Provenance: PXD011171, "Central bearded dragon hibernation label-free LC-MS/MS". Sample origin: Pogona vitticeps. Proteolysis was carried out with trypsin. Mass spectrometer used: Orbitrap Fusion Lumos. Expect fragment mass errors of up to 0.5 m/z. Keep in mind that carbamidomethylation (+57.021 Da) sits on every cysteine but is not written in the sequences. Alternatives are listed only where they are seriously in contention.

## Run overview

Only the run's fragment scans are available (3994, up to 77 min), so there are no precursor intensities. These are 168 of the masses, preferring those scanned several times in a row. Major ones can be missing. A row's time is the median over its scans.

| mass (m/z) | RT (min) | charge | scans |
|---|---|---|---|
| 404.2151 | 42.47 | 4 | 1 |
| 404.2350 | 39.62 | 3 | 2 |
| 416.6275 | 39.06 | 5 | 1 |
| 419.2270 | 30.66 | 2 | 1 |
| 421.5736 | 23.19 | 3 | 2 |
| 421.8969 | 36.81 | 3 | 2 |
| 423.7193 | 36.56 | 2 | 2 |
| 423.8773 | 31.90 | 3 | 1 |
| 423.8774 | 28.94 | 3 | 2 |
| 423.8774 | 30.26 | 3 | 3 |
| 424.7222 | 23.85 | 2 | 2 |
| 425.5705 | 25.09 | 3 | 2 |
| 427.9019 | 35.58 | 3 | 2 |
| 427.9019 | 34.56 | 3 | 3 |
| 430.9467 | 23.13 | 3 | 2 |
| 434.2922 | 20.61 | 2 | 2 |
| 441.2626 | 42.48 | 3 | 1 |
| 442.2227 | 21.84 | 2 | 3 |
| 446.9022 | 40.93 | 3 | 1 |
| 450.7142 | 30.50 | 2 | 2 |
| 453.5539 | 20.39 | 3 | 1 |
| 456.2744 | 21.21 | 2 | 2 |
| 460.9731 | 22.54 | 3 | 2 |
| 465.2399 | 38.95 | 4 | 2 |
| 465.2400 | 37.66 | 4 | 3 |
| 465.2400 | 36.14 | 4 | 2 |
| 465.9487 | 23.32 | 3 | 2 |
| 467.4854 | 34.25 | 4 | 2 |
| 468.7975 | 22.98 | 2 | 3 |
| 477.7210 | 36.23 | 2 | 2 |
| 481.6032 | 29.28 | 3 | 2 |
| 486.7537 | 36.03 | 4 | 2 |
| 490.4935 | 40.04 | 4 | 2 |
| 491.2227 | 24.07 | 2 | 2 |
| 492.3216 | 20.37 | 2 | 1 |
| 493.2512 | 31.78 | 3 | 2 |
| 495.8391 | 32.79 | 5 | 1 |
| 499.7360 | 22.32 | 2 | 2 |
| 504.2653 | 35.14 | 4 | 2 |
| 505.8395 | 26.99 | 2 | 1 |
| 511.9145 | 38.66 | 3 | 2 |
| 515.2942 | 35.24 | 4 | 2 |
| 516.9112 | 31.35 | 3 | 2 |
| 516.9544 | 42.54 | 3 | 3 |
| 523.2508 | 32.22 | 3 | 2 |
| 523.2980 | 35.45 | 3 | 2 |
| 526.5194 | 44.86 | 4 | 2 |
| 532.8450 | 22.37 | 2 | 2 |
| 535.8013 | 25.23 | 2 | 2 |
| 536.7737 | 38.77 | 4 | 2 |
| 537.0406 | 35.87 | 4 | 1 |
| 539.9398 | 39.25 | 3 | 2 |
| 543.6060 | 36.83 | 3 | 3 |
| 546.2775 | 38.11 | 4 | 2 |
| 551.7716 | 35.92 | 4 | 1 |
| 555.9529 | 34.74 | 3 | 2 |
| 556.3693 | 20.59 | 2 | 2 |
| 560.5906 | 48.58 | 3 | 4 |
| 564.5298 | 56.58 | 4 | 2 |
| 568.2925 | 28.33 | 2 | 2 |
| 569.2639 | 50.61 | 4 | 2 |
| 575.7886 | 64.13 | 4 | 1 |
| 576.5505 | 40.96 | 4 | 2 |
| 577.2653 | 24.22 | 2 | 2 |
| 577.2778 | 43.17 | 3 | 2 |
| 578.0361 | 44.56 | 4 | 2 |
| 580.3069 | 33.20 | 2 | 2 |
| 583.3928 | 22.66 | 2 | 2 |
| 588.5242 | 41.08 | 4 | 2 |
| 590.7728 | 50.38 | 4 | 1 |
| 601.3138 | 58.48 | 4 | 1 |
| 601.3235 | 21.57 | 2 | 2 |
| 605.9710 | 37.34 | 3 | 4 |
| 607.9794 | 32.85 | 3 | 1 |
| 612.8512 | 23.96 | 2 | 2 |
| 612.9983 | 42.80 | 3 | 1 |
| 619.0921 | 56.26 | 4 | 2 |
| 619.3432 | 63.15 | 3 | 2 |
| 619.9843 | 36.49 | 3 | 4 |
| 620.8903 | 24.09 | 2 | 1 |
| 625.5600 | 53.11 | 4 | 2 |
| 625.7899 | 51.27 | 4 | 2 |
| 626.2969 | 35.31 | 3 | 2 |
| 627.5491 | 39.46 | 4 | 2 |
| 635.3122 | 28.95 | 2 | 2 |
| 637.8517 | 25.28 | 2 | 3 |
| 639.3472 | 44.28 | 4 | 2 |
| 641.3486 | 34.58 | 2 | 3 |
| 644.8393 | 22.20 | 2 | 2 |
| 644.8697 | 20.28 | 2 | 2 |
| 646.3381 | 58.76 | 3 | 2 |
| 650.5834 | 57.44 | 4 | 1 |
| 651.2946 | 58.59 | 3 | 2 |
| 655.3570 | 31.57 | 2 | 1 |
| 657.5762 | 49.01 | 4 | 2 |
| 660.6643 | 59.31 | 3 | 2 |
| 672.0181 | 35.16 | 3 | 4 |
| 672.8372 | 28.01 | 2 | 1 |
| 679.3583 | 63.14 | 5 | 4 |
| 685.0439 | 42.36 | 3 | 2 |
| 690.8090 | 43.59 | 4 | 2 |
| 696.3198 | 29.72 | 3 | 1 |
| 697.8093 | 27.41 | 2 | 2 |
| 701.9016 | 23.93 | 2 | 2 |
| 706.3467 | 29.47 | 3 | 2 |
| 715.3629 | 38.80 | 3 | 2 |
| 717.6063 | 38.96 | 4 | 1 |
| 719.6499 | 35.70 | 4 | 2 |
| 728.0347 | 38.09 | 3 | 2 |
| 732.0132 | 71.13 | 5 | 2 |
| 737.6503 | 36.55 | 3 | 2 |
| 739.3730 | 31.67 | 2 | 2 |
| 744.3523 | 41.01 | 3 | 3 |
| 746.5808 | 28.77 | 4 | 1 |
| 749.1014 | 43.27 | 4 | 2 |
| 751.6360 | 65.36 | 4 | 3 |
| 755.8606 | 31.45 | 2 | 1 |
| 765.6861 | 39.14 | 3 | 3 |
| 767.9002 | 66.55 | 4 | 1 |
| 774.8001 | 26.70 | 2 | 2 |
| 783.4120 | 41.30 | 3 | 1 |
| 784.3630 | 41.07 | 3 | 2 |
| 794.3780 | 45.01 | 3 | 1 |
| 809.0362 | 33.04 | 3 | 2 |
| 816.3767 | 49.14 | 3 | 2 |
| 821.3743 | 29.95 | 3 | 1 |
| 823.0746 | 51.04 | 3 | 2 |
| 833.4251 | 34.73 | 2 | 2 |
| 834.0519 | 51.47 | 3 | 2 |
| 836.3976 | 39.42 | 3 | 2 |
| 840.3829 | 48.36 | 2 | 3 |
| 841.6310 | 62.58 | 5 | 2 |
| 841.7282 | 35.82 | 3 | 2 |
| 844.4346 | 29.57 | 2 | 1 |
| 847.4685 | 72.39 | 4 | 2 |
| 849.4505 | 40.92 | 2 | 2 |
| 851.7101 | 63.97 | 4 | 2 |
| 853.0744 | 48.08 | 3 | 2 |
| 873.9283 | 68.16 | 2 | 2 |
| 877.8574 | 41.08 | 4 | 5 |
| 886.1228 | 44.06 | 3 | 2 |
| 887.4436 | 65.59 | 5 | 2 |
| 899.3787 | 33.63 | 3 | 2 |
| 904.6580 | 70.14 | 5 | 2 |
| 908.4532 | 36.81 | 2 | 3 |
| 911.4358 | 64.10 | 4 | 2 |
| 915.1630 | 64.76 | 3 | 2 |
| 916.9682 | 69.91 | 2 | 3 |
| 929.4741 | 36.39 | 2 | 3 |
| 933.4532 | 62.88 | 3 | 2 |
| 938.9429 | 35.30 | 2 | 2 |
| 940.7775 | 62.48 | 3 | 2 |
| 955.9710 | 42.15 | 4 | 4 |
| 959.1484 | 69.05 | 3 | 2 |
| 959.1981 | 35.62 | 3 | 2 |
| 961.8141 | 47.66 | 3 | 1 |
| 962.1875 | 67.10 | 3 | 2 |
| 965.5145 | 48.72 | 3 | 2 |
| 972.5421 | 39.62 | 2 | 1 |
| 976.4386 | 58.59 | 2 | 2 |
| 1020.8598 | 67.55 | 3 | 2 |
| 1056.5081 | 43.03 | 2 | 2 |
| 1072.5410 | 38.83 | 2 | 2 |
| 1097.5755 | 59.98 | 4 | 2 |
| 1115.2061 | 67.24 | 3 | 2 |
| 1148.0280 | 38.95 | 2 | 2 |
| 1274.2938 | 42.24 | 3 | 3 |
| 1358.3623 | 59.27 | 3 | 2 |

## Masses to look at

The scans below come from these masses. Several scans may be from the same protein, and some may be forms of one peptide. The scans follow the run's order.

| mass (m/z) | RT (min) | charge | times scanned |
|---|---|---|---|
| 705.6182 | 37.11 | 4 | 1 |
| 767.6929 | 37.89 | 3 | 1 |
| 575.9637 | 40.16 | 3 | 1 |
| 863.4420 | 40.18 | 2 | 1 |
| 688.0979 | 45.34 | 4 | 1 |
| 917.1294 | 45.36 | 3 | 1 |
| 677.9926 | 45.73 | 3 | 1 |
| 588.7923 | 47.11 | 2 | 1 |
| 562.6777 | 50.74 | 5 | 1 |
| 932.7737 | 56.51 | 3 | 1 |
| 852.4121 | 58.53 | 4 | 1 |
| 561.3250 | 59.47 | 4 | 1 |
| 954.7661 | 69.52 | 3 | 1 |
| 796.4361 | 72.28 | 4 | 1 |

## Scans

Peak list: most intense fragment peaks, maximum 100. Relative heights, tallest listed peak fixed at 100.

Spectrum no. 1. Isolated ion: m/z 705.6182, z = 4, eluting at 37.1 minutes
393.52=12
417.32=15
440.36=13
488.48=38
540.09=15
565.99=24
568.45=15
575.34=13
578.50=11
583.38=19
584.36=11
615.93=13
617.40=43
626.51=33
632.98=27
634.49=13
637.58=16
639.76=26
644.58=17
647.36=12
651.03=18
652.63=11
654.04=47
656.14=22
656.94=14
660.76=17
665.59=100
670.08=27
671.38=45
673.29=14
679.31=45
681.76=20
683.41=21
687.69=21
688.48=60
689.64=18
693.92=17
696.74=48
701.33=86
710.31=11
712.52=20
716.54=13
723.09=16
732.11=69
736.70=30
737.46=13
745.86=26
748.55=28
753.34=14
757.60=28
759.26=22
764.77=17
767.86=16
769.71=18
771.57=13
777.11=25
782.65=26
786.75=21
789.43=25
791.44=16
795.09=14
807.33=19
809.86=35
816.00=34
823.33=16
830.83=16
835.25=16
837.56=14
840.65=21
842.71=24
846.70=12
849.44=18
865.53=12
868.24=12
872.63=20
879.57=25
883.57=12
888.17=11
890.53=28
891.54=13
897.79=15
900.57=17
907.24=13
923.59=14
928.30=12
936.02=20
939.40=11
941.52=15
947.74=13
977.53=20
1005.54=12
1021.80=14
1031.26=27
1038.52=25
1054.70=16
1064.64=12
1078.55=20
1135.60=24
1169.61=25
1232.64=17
Interpretation: LSVVEKTSTSHHPSPPPPTQHVTPMK
Probability: 0.99
From: Elongation factor 1-delta (LOC110070155, A0A6J0SAQ1)
Assigned peaks:
575.34,y5
712.52,y6
941.52,y8
1038.52,y9
1135.60,y10
1232.64,y11
665.59,y12 2+
688.48,y19 3+
1169.61,b11
654.04,b12 2+
745.86,b14 2+
1054.70,b20 2+
816.00,b23 3+
757.60,y14 2+ or b7
701.33,parent-H2O 4+

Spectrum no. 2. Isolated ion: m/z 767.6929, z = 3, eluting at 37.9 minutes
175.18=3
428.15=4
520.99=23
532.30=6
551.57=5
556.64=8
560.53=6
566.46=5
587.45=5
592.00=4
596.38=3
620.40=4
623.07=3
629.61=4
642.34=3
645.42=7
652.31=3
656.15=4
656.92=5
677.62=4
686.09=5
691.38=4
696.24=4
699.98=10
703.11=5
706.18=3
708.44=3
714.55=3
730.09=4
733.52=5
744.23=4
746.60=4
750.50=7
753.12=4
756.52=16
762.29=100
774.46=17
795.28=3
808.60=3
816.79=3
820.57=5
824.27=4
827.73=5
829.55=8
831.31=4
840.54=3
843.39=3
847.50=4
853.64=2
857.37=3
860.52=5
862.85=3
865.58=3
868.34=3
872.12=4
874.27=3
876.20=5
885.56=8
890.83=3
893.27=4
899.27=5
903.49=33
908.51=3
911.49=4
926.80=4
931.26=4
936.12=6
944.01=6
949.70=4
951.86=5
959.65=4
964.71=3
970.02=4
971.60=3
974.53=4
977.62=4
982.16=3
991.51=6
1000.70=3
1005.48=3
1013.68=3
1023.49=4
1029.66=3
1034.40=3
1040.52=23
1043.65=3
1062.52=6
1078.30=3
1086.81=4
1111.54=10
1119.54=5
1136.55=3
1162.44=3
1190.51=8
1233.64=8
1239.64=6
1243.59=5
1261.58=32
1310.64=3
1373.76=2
Interpretation: QSAERNSSMAGAAHEELQQTR
Probability: 0.99
From: Lamin isoform X1 (LMNA, A0ABM5F3T8)
Assigned peaks:
175.18,y1
532.30,y4
645.42,y5
774.46,y6
903.49,y7
1040.52,y8
520.99,y8 2+
1111.54,y9
1239.64,y11
620.40,y11 2+
1310.64,y12
1043.65,y19 2+
991.51,b9
1062.52,b10
1119.54,b11
1190.51,b12
1261.58,b13
699.98,b14 2+
1023.49,y8-NH3
843.39,b8-NH3
1243.59,b13-H2O

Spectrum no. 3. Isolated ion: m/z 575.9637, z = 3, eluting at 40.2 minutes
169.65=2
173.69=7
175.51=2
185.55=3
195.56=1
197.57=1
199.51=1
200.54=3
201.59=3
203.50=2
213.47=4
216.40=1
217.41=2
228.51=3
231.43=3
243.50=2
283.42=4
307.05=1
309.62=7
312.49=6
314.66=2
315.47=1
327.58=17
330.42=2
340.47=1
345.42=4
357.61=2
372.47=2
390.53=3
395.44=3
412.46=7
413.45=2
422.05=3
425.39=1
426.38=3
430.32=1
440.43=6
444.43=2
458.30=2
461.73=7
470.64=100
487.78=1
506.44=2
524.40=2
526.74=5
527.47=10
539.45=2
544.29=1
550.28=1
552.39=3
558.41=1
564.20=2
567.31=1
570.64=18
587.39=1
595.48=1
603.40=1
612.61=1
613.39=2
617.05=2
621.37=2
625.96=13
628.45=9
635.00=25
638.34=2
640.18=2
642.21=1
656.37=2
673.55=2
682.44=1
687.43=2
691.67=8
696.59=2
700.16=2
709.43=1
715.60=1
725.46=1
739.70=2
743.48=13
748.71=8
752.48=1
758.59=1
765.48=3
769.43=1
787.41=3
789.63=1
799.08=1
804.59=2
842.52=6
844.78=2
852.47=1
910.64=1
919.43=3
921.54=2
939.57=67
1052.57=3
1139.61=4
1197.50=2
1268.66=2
Interpretation: ETNLESIPVDTHSKR
Probability: 0.99
From: Vimentin (VIM, A0A6J0UNM8)
Assigned peaks:
527.47,y4
628.45,y5
743.48,y6
842.52,y7
422.05,y7 2+
939.57,y8
470.64,y8 2+
1052.57,y9
1139.61,y10
570.64,y10 2+
1268.66,y11
635.00,y11 2+
691.67,y12 2+
748.71,y13 2+
787.41,b7
625.96,y11-H2O 2+

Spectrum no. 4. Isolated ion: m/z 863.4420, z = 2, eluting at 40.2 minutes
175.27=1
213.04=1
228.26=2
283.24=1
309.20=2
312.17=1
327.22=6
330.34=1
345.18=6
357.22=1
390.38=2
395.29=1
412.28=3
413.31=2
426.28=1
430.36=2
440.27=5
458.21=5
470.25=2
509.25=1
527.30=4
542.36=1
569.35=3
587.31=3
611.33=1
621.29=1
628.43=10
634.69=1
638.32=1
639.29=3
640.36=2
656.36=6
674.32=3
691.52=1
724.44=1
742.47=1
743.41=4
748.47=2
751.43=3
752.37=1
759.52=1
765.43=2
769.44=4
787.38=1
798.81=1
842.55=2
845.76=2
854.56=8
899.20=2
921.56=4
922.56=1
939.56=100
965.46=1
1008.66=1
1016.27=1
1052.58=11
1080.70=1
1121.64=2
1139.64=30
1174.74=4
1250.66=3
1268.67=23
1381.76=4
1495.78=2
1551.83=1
Same neutral mass as scan 3, at another charge and at about the same time. Shared peaks include scan 3's y6, y7, y8, y8 2+, y9, y10, y11 and y13 2+.
Interpretation: ETNLESIPVDTHSKR
Probability: 0.99
From: Vimentin (VIM, A0A6J0UNM8)
Assigned peaks:
527.30,y4
628.43,y5
743.41,y6
842.55,y7
939.56,y8
470.25,y8 2+
1052.58,y9
1139.64,y10
1268.67,y11
1381.76,y12
748.47,y13 2+
345.18,b3
458.21,b4
587.31,b5
674.32,b6
787.38,b7
1551.83,b14
921.56,y8-H2O
1250.66,y11-H2O
327.22,b3-H2O
440.27,b4-H2O
569.35,b5-H2O
656.36,b6-H2O
769.44,b7-H2O
430.36,a4
854.56,parent-H2O 2+

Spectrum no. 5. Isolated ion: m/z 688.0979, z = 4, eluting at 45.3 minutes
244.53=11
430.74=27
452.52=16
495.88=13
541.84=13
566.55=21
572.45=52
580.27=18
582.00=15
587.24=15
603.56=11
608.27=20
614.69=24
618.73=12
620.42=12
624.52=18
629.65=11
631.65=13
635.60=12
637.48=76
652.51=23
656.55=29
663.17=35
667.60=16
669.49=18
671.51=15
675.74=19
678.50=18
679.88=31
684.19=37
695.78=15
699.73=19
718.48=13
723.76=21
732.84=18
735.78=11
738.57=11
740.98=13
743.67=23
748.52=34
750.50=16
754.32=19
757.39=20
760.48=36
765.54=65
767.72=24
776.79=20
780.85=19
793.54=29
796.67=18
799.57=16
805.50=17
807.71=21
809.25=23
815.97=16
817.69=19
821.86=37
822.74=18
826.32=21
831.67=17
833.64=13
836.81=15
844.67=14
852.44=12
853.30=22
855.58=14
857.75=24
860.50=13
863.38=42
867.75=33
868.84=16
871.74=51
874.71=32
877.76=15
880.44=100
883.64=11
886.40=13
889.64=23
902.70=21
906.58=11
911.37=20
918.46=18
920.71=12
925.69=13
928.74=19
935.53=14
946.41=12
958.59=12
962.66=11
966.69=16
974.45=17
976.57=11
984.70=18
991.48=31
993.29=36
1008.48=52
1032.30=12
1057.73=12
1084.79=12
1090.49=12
Interpretation: KPISLLKECLKGDCVQDQGQNYR
Probability: 0.99
From: Prothrombin (F2, A0A6J0U649)
Assigned peaks:
580.27,y4
637.48,y5
765.54,y6
880.44,y7
1008.48,y8
874.71,y22 3+
652.51,b6
821.86,b14 2+
871.74,b15 2+
993.29,b17 2+

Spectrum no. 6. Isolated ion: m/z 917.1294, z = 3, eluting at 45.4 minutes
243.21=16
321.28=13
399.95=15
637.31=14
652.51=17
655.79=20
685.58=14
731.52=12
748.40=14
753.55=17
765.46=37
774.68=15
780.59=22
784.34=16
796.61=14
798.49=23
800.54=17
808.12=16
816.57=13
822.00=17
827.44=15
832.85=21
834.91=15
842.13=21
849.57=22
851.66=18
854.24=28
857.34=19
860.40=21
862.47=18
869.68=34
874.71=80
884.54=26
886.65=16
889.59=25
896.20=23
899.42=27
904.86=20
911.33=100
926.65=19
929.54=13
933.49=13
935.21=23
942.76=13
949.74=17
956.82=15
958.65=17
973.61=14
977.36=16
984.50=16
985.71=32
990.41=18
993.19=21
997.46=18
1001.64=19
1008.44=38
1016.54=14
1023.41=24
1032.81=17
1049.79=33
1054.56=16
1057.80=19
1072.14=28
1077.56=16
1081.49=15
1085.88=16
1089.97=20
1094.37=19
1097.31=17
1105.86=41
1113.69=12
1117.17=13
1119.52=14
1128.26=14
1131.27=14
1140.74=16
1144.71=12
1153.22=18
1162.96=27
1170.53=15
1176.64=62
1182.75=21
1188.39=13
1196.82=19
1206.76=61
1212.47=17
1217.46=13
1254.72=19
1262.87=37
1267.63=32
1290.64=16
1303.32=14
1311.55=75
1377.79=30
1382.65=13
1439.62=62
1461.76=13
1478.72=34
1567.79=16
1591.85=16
The same neutral mass as scan 5, at another charge and at about the same time. Shared peaks include scan 5's b6, b14 2+, b17 2+, y5, y6, y8 and y22 3+.
Interpretation: KPISLLKECLKGDCVQDQGQNYR
Probability: 0.99
From: Prothrombin (F2, A0A6J0U649)
Assigned peaks:
637.31,y5
765.46,y6
1008.44,y8
1267.63,y10
1382.65,y11
1439.62,y12
1567.79,y13
784.34,y13 2+
985.71,y16 2+
1049.79,y17 2+
1105.86,y18 2+
1162.96,y19 2+
1262.87,y21 2+
1311.55,y22 2+
874.71,y22 3+
652.51,b6
780.59,b7
1182.75,b10
822.00,b14 2+
993.19,b17 2+
1085.88,b19 2+
748.40,y6-NH3
321.28,b3-H2O or y2-NH3
862.47,y7-H2O or b15-H2O 2+
911.33,parent-H2O 3+

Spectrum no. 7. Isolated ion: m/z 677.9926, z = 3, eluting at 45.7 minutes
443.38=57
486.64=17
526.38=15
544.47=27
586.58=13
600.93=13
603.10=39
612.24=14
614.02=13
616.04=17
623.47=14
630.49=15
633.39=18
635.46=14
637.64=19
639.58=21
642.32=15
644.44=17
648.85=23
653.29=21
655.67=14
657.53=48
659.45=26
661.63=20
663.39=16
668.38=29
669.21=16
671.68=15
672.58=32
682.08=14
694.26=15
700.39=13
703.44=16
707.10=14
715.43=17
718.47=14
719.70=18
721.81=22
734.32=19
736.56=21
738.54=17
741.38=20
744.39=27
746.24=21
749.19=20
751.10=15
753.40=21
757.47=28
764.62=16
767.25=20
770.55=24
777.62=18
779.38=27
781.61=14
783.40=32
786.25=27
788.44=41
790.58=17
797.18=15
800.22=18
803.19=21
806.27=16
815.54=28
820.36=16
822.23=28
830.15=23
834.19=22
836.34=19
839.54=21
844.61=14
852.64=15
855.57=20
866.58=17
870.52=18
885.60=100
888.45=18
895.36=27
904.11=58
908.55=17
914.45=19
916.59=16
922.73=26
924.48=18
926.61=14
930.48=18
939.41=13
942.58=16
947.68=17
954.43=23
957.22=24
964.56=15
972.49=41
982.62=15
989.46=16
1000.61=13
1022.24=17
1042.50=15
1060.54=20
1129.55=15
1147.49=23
Interpretation: GKEEEGEETASPMLQIQR
Probability: 0.99
From: Cytoplasmic dynein 1 heavy chain 1 isoform X1 (DYNC1H1, A0ABM5FBK1)
Assigned peaks:
544.47,y4
657.53,y5
788.44,y6
885.60,y7
443.38,y7 2+
972.49,y8
637.64,y11 2+
630.49,b6
888.45,b8
989.46,b9
1060.54,b10
1147.49,b11

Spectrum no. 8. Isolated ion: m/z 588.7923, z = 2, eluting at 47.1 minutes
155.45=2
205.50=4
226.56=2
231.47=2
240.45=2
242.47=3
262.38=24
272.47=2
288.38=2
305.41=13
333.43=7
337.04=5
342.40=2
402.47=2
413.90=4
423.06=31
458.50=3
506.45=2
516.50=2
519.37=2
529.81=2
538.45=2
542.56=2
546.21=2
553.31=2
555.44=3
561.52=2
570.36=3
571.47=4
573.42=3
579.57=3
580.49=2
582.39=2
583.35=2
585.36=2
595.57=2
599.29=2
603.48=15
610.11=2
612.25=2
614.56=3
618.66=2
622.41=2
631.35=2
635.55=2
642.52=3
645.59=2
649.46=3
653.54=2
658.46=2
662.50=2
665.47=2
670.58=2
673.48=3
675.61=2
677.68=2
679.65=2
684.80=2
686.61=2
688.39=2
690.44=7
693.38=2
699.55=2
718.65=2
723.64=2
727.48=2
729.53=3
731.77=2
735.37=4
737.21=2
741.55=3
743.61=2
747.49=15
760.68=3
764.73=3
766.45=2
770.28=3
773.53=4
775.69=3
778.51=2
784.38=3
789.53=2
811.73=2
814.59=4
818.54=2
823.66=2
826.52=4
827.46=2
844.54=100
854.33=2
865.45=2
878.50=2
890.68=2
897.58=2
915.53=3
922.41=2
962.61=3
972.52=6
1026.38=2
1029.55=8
Interpretation: unassigned

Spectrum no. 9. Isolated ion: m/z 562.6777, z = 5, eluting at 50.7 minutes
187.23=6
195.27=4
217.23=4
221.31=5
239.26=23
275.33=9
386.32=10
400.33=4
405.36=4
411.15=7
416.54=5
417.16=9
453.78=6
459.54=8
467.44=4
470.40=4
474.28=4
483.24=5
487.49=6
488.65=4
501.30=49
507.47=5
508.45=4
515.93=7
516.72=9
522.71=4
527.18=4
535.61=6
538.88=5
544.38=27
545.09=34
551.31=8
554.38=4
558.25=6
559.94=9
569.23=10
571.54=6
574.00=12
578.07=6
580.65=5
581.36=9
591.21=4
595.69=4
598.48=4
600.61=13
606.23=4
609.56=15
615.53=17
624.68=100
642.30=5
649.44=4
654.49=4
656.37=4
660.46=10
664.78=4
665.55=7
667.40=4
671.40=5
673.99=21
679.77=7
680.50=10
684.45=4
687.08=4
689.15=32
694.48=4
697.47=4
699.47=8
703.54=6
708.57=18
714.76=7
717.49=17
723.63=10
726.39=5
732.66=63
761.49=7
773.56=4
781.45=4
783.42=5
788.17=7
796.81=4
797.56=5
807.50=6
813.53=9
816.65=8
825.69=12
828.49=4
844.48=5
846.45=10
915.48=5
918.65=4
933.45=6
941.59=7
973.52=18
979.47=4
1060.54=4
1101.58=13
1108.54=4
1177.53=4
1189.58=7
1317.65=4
Interpretation: THFDPKTFGEGESECGIRPLFEKK
Probability: 0.99
From: Prothrombin (F2, A0A6J0U649)
Assigned peaks:
275.33,y2
551.31,y4
761.49,y6
544.38,y9 2+
624.68,y10 2+
689.15,y11 2+
732.66,y12 2+
825.69,y14 2+
918.65,y16 2+
239.26,b2
386.32,b3
501.30,b4
598.48,b5
726.39,b6
609.56,b11 2+
673.99,b12 2+
717.49,b13 2+
723.63,y12-H2O 2+
816.65,y14-H2O 2+
708.57,b13-H2O 2+ or b6-H2O

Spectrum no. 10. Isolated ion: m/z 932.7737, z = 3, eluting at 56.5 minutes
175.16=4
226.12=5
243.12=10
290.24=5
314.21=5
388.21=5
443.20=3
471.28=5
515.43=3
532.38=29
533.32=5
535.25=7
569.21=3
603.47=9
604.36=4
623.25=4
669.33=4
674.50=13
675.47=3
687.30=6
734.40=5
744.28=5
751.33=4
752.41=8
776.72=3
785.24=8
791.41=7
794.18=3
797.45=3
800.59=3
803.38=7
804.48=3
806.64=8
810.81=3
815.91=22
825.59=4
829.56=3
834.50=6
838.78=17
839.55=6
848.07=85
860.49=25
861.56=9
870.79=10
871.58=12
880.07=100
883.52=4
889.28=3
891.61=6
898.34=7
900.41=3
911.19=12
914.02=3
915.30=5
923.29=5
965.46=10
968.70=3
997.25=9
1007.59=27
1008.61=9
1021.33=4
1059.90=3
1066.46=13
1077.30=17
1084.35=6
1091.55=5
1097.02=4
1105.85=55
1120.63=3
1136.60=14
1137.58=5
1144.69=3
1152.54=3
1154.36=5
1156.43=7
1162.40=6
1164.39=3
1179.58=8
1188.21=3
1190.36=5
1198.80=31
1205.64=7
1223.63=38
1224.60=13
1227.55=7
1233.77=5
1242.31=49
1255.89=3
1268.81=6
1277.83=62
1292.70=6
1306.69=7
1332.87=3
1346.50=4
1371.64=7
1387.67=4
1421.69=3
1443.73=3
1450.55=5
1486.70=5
Interpretation: NQASWGCGDSLRTALLTSSGEEVAMR
Probability: 0.99
From: Lamin isoform X1 (LMNA, A0ABM5F3T8)
Assigned peaks:
175.16,y1
734.40,y6
791.41,y7
965.46,y9
1066.46,y10
1179.58,y11
1292.70,y12
911.19,y17 2+
968.70,y18 2+
997.25,y19 2+
1077.30,y20 2+
1105.85,y21 2+
1198.80,y22 2+
1242.31,y23 2+
1277.83,y24 2+
243.12,b2
314.21,b3
532.38,b10 2+
860.49,y8-H2O
226.12,b2-NH3
861.56,y8-H2O M+1

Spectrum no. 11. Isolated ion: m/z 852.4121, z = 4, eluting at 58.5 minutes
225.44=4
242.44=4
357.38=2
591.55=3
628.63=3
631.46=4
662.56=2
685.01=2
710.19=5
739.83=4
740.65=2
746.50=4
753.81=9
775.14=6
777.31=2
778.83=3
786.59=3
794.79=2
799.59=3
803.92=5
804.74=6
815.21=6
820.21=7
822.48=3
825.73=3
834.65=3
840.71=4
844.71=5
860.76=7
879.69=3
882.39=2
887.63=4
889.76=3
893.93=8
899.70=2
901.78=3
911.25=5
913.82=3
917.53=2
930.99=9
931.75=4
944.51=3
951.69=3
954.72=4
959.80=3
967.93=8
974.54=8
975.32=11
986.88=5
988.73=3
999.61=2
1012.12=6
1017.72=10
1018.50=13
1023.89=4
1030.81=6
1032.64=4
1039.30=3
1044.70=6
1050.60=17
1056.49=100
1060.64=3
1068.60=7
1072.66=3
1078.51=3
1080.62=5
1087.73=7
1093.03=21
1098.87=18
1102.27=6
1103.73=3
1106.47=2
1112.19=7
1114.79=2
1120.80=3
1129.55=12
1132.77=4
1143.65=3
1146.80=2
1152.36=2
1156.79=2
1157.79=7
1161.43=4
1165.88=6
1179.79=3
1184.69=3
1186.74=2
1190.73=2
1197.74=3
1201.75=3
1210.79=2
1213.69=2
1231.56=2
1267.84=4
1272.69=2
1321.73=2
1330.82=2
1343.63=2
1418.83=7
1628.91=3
Interpretation: LQDEMLQREEAENTLQSFRQDVDNASLAR
Probability: 0.99
From: Vimentin (VIM, A0A6J0UNM8)
Assigned peaks:
631.46,y6
746.50,y7
803.92,y14 2+
1032.64,y18 2+
1132.77,y20 2+
930.99,y24 3+
1017.72,y26 3+
1098.87,y28 3+
1143.65,b9
1343.63,b11

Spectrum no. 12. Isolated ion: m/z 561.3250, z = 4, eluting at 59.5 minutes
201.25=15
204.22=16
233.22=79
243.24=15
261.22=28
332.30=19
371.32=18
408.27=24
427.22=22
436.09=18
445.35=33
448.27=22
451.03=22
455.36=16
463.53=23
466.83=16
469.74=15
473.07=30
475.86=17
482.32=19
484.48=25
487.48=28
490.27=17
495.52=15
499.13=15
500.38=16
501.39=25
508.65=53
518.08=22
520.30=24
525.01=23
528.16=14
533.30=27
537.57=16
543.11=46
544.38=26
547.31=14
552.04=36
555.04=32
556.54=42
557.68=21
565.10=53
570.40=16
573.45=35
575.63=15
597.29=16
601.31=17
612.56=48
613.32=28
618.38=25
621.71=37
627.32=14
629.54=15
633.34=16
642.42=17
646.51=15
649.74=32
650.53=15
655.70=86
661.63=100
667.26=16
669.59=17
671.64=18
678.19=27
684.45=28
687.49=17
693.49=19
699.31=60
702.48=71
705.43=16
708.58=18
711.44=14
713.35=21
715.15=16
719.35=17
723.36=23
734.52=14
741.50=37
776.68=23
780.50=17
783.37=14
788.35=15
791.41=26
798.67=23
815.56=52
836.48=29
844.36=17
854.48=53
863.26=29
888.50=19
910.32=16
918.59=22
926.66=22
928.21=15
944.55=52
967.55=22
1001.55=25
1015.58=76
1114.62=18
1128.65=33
Interpretation: FLEQQNKILLAELEQLKGK
Probability: 0.99
From: Vimentin (VIM, A0A6J0UNM8)
Assigned peaks:
204.22,y2
332.30,y3
445.35,y4
573.45,y5
702.48,y6
815.56,y7
944.55,y8
1015.58,y9
508.65,y9 2+
1128.65,y10
565.10,y10 2+
621.71,y11 2+
678.19,y12 2+
863.26,y15 2+
661.63,y17 3+
699.31,y18 3+
261.22,b2
888.50,b7
1001.55,b8
1114.62,b9
649.74,b11 2+
684.45,y6-H2O
233.22,a2
490.27,a4
618.38,a5 or y16 3+

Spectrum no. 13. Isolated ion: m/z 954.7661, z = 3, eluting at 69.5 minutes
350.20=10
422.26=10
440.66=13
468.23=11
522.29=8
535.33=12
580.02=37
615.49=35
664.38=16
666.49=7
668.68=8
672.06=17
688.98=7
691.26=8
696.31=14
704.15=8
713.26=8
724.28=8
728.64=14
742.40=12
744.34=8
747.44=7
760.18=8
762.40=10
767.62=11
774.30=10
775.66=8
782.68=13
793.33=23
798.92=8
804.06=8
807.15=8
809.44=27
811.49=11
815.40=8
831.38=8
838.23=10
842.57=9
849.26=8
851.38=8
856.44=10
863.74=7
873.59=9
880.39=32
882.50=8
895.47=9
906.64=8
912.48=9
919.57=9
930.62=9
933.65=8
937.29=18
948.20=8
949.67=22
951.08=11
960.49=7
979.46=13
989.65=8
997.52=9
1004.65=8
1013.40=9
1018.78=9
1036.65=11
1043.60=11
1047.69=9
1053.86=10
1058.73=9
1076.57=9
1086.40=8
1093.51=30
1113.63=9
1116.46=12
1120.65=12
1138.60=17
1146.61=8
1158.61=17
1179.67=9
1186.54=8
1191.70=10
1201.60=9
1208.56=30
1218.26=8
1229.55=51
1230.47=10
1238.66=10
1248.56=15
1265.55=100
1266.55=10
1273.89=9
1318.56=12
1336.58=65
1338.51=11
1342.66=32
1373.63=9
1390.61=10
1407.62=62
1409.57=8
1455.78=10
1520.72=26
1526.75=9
Interpretation: SGHDAPMIAYDALLAAGDNWEELCSR
Probability: 0.99
From: ADP-ribosylhydrolase ARH1-like isoform X1 (LOC110078575, A0A6J0TQX5)
Assigned peaks:
422.26,y3
535.33,y4
664.38,y5
793.33,y6
979.46,y7
1093.51,y8
1208.56,y9
1265.55,y10
1336.58,y11
1407.62,y12
1520.72,y13
468.23,b5
696.31,b7
809.44,b8
880.39,b9
1043.60,b10
522.29,b10 2+
1158.61,b11
580.02,b11 2+
1229.55,b12
615.49,b12 2+
1342.66,b13
672.06,b13 2+
1455.78,b14
728.64,b14 2+
1526.75,b15
1248.56,y10-NH3
1318.56,y11-H2O
1390.61,y12-NH3
933.65,b19-H2O 2+
1201.60,a12
1230.47,b12 M+1
1266.55,y10 M+1

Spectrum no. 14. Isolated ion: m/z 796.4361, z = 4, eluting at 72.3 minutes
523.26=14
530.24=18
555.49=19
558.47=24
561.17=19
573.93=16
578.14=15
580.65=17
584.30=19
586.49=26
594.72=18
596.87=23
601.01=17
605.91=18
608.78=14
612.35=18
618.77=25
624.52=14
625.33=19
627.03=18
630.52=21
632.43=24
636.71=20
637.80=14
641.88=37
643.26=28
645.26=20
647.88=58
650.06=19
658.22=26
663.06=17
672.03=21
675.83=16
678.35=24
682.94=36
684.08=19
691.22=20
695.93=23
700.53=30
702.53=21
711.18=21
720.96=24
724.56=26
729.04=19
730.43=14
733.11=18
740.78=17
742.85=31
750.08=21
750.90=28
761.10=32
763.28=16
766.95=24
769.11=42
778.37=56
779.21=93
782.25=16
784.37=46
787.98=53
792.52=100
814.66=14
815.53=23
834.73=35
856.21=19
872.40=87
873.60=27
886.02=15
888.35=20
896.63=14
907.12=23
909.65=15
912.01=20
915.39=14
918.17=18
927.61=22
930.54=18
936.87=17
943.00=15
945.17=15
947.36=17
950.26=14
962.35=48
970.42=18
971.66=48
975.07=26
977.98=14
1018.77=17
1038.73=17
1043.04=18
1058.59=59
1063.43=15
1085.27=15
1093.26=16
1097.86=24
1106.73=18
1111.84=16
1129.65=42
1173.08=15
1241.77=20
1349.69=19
Interpretation: KAAIISAEGDSKAAELIANSLASVGDGLIELR
Probability: 0.99
From: Prohibitin (PHB1, A0A6J0VCA7)
Assigned peaks:
530.24,y4
643.26,y5
700.53,y6
815.53,y7
872.40,y8
1058.59,y10
1129.65,y11
814.66,y16 2+
584.30,b6
784.37,b8
586.49,b12 2+
778.37,b16 2+
834.73,b17 2+
927.61,b19 2+
647.88,b20 3+
1106.73,b23 2+
873.60,y8 M+1

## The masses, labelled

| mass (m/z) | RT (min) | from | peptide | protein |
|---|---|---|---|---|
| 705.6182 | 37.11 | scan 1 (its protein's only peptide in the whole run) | LSVVEKTSTSHHPSPPPPTQHVTPMK | Elongation factor 1-delta (A0A6J0SAQ1) (rests on one peptide) |
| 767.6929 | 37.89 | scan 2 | QSAERNSSMAGAAHEELQQTR | LMNA |
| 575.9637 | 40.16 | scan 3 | ETNLESIPVDTHSKR | VIM |
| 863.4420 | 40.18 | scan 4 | ETNLESIPVDTHSKR | VIM |
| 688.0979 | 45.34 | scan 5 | KPISLLKECLKGDCVQDQGQNYR | Prothrombin (A0A6J0U649) |
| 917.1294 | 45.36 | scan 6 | KPISLLKECLKGDCVQDQGQNYR | Prothrombin (A0A6J0U649) |
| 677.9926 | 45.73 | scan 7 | GKEEEGEETASPMLQIQR | DYNC1H1 |
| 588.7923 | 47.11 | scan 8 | unknown | - |
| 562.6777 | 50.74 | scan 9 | THFDPKTFGEGESECGIRPLFEKK | Prothrombin (A0A6J0U649) |
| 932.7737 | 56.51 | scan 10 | NQASWGCGDSLRTALLTSSGEEVAMR | LMNA |
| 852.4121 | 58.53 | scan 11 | LQDEMLQREEAENTLQSFRQDVDNASLAR | VIM |
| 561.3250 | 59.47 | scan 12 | FLEQQNKILLAELEQLKGK | VIM |
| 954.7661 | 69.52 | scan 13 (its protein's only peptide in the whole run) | SGHDAPMIAYDALLAAGDNWEELCSR | ADP-ribosylhydrolase ARH1-like isoform X1 (A0A6J0TQX5) (rests on one peptide) |
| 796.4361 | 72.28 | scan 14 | KAAIISAEGDSKAAELIANSLASVGDGLIELR | PHB1 |

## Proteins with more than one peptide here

- Scans 2 and 10: 2 peptides of Lamin isoform X1 (LMNA, A0ABM5F3T8). These scans cover residues 355-375 and 592-617 of its 740 residues.
- Scans 3, 4, 11 and 12: 3 peptides of Vimentin (VIM, A0A6J0UNM8). These scans cover residues 122-140, 188-216 and 424-438 of its 463 residues.
- Scans 5, 6 and 9: 2 peptides of Prothrombin (F2, A0A6J0U649). These scans cover residues 96-118 and 320-343 of its 619 residues.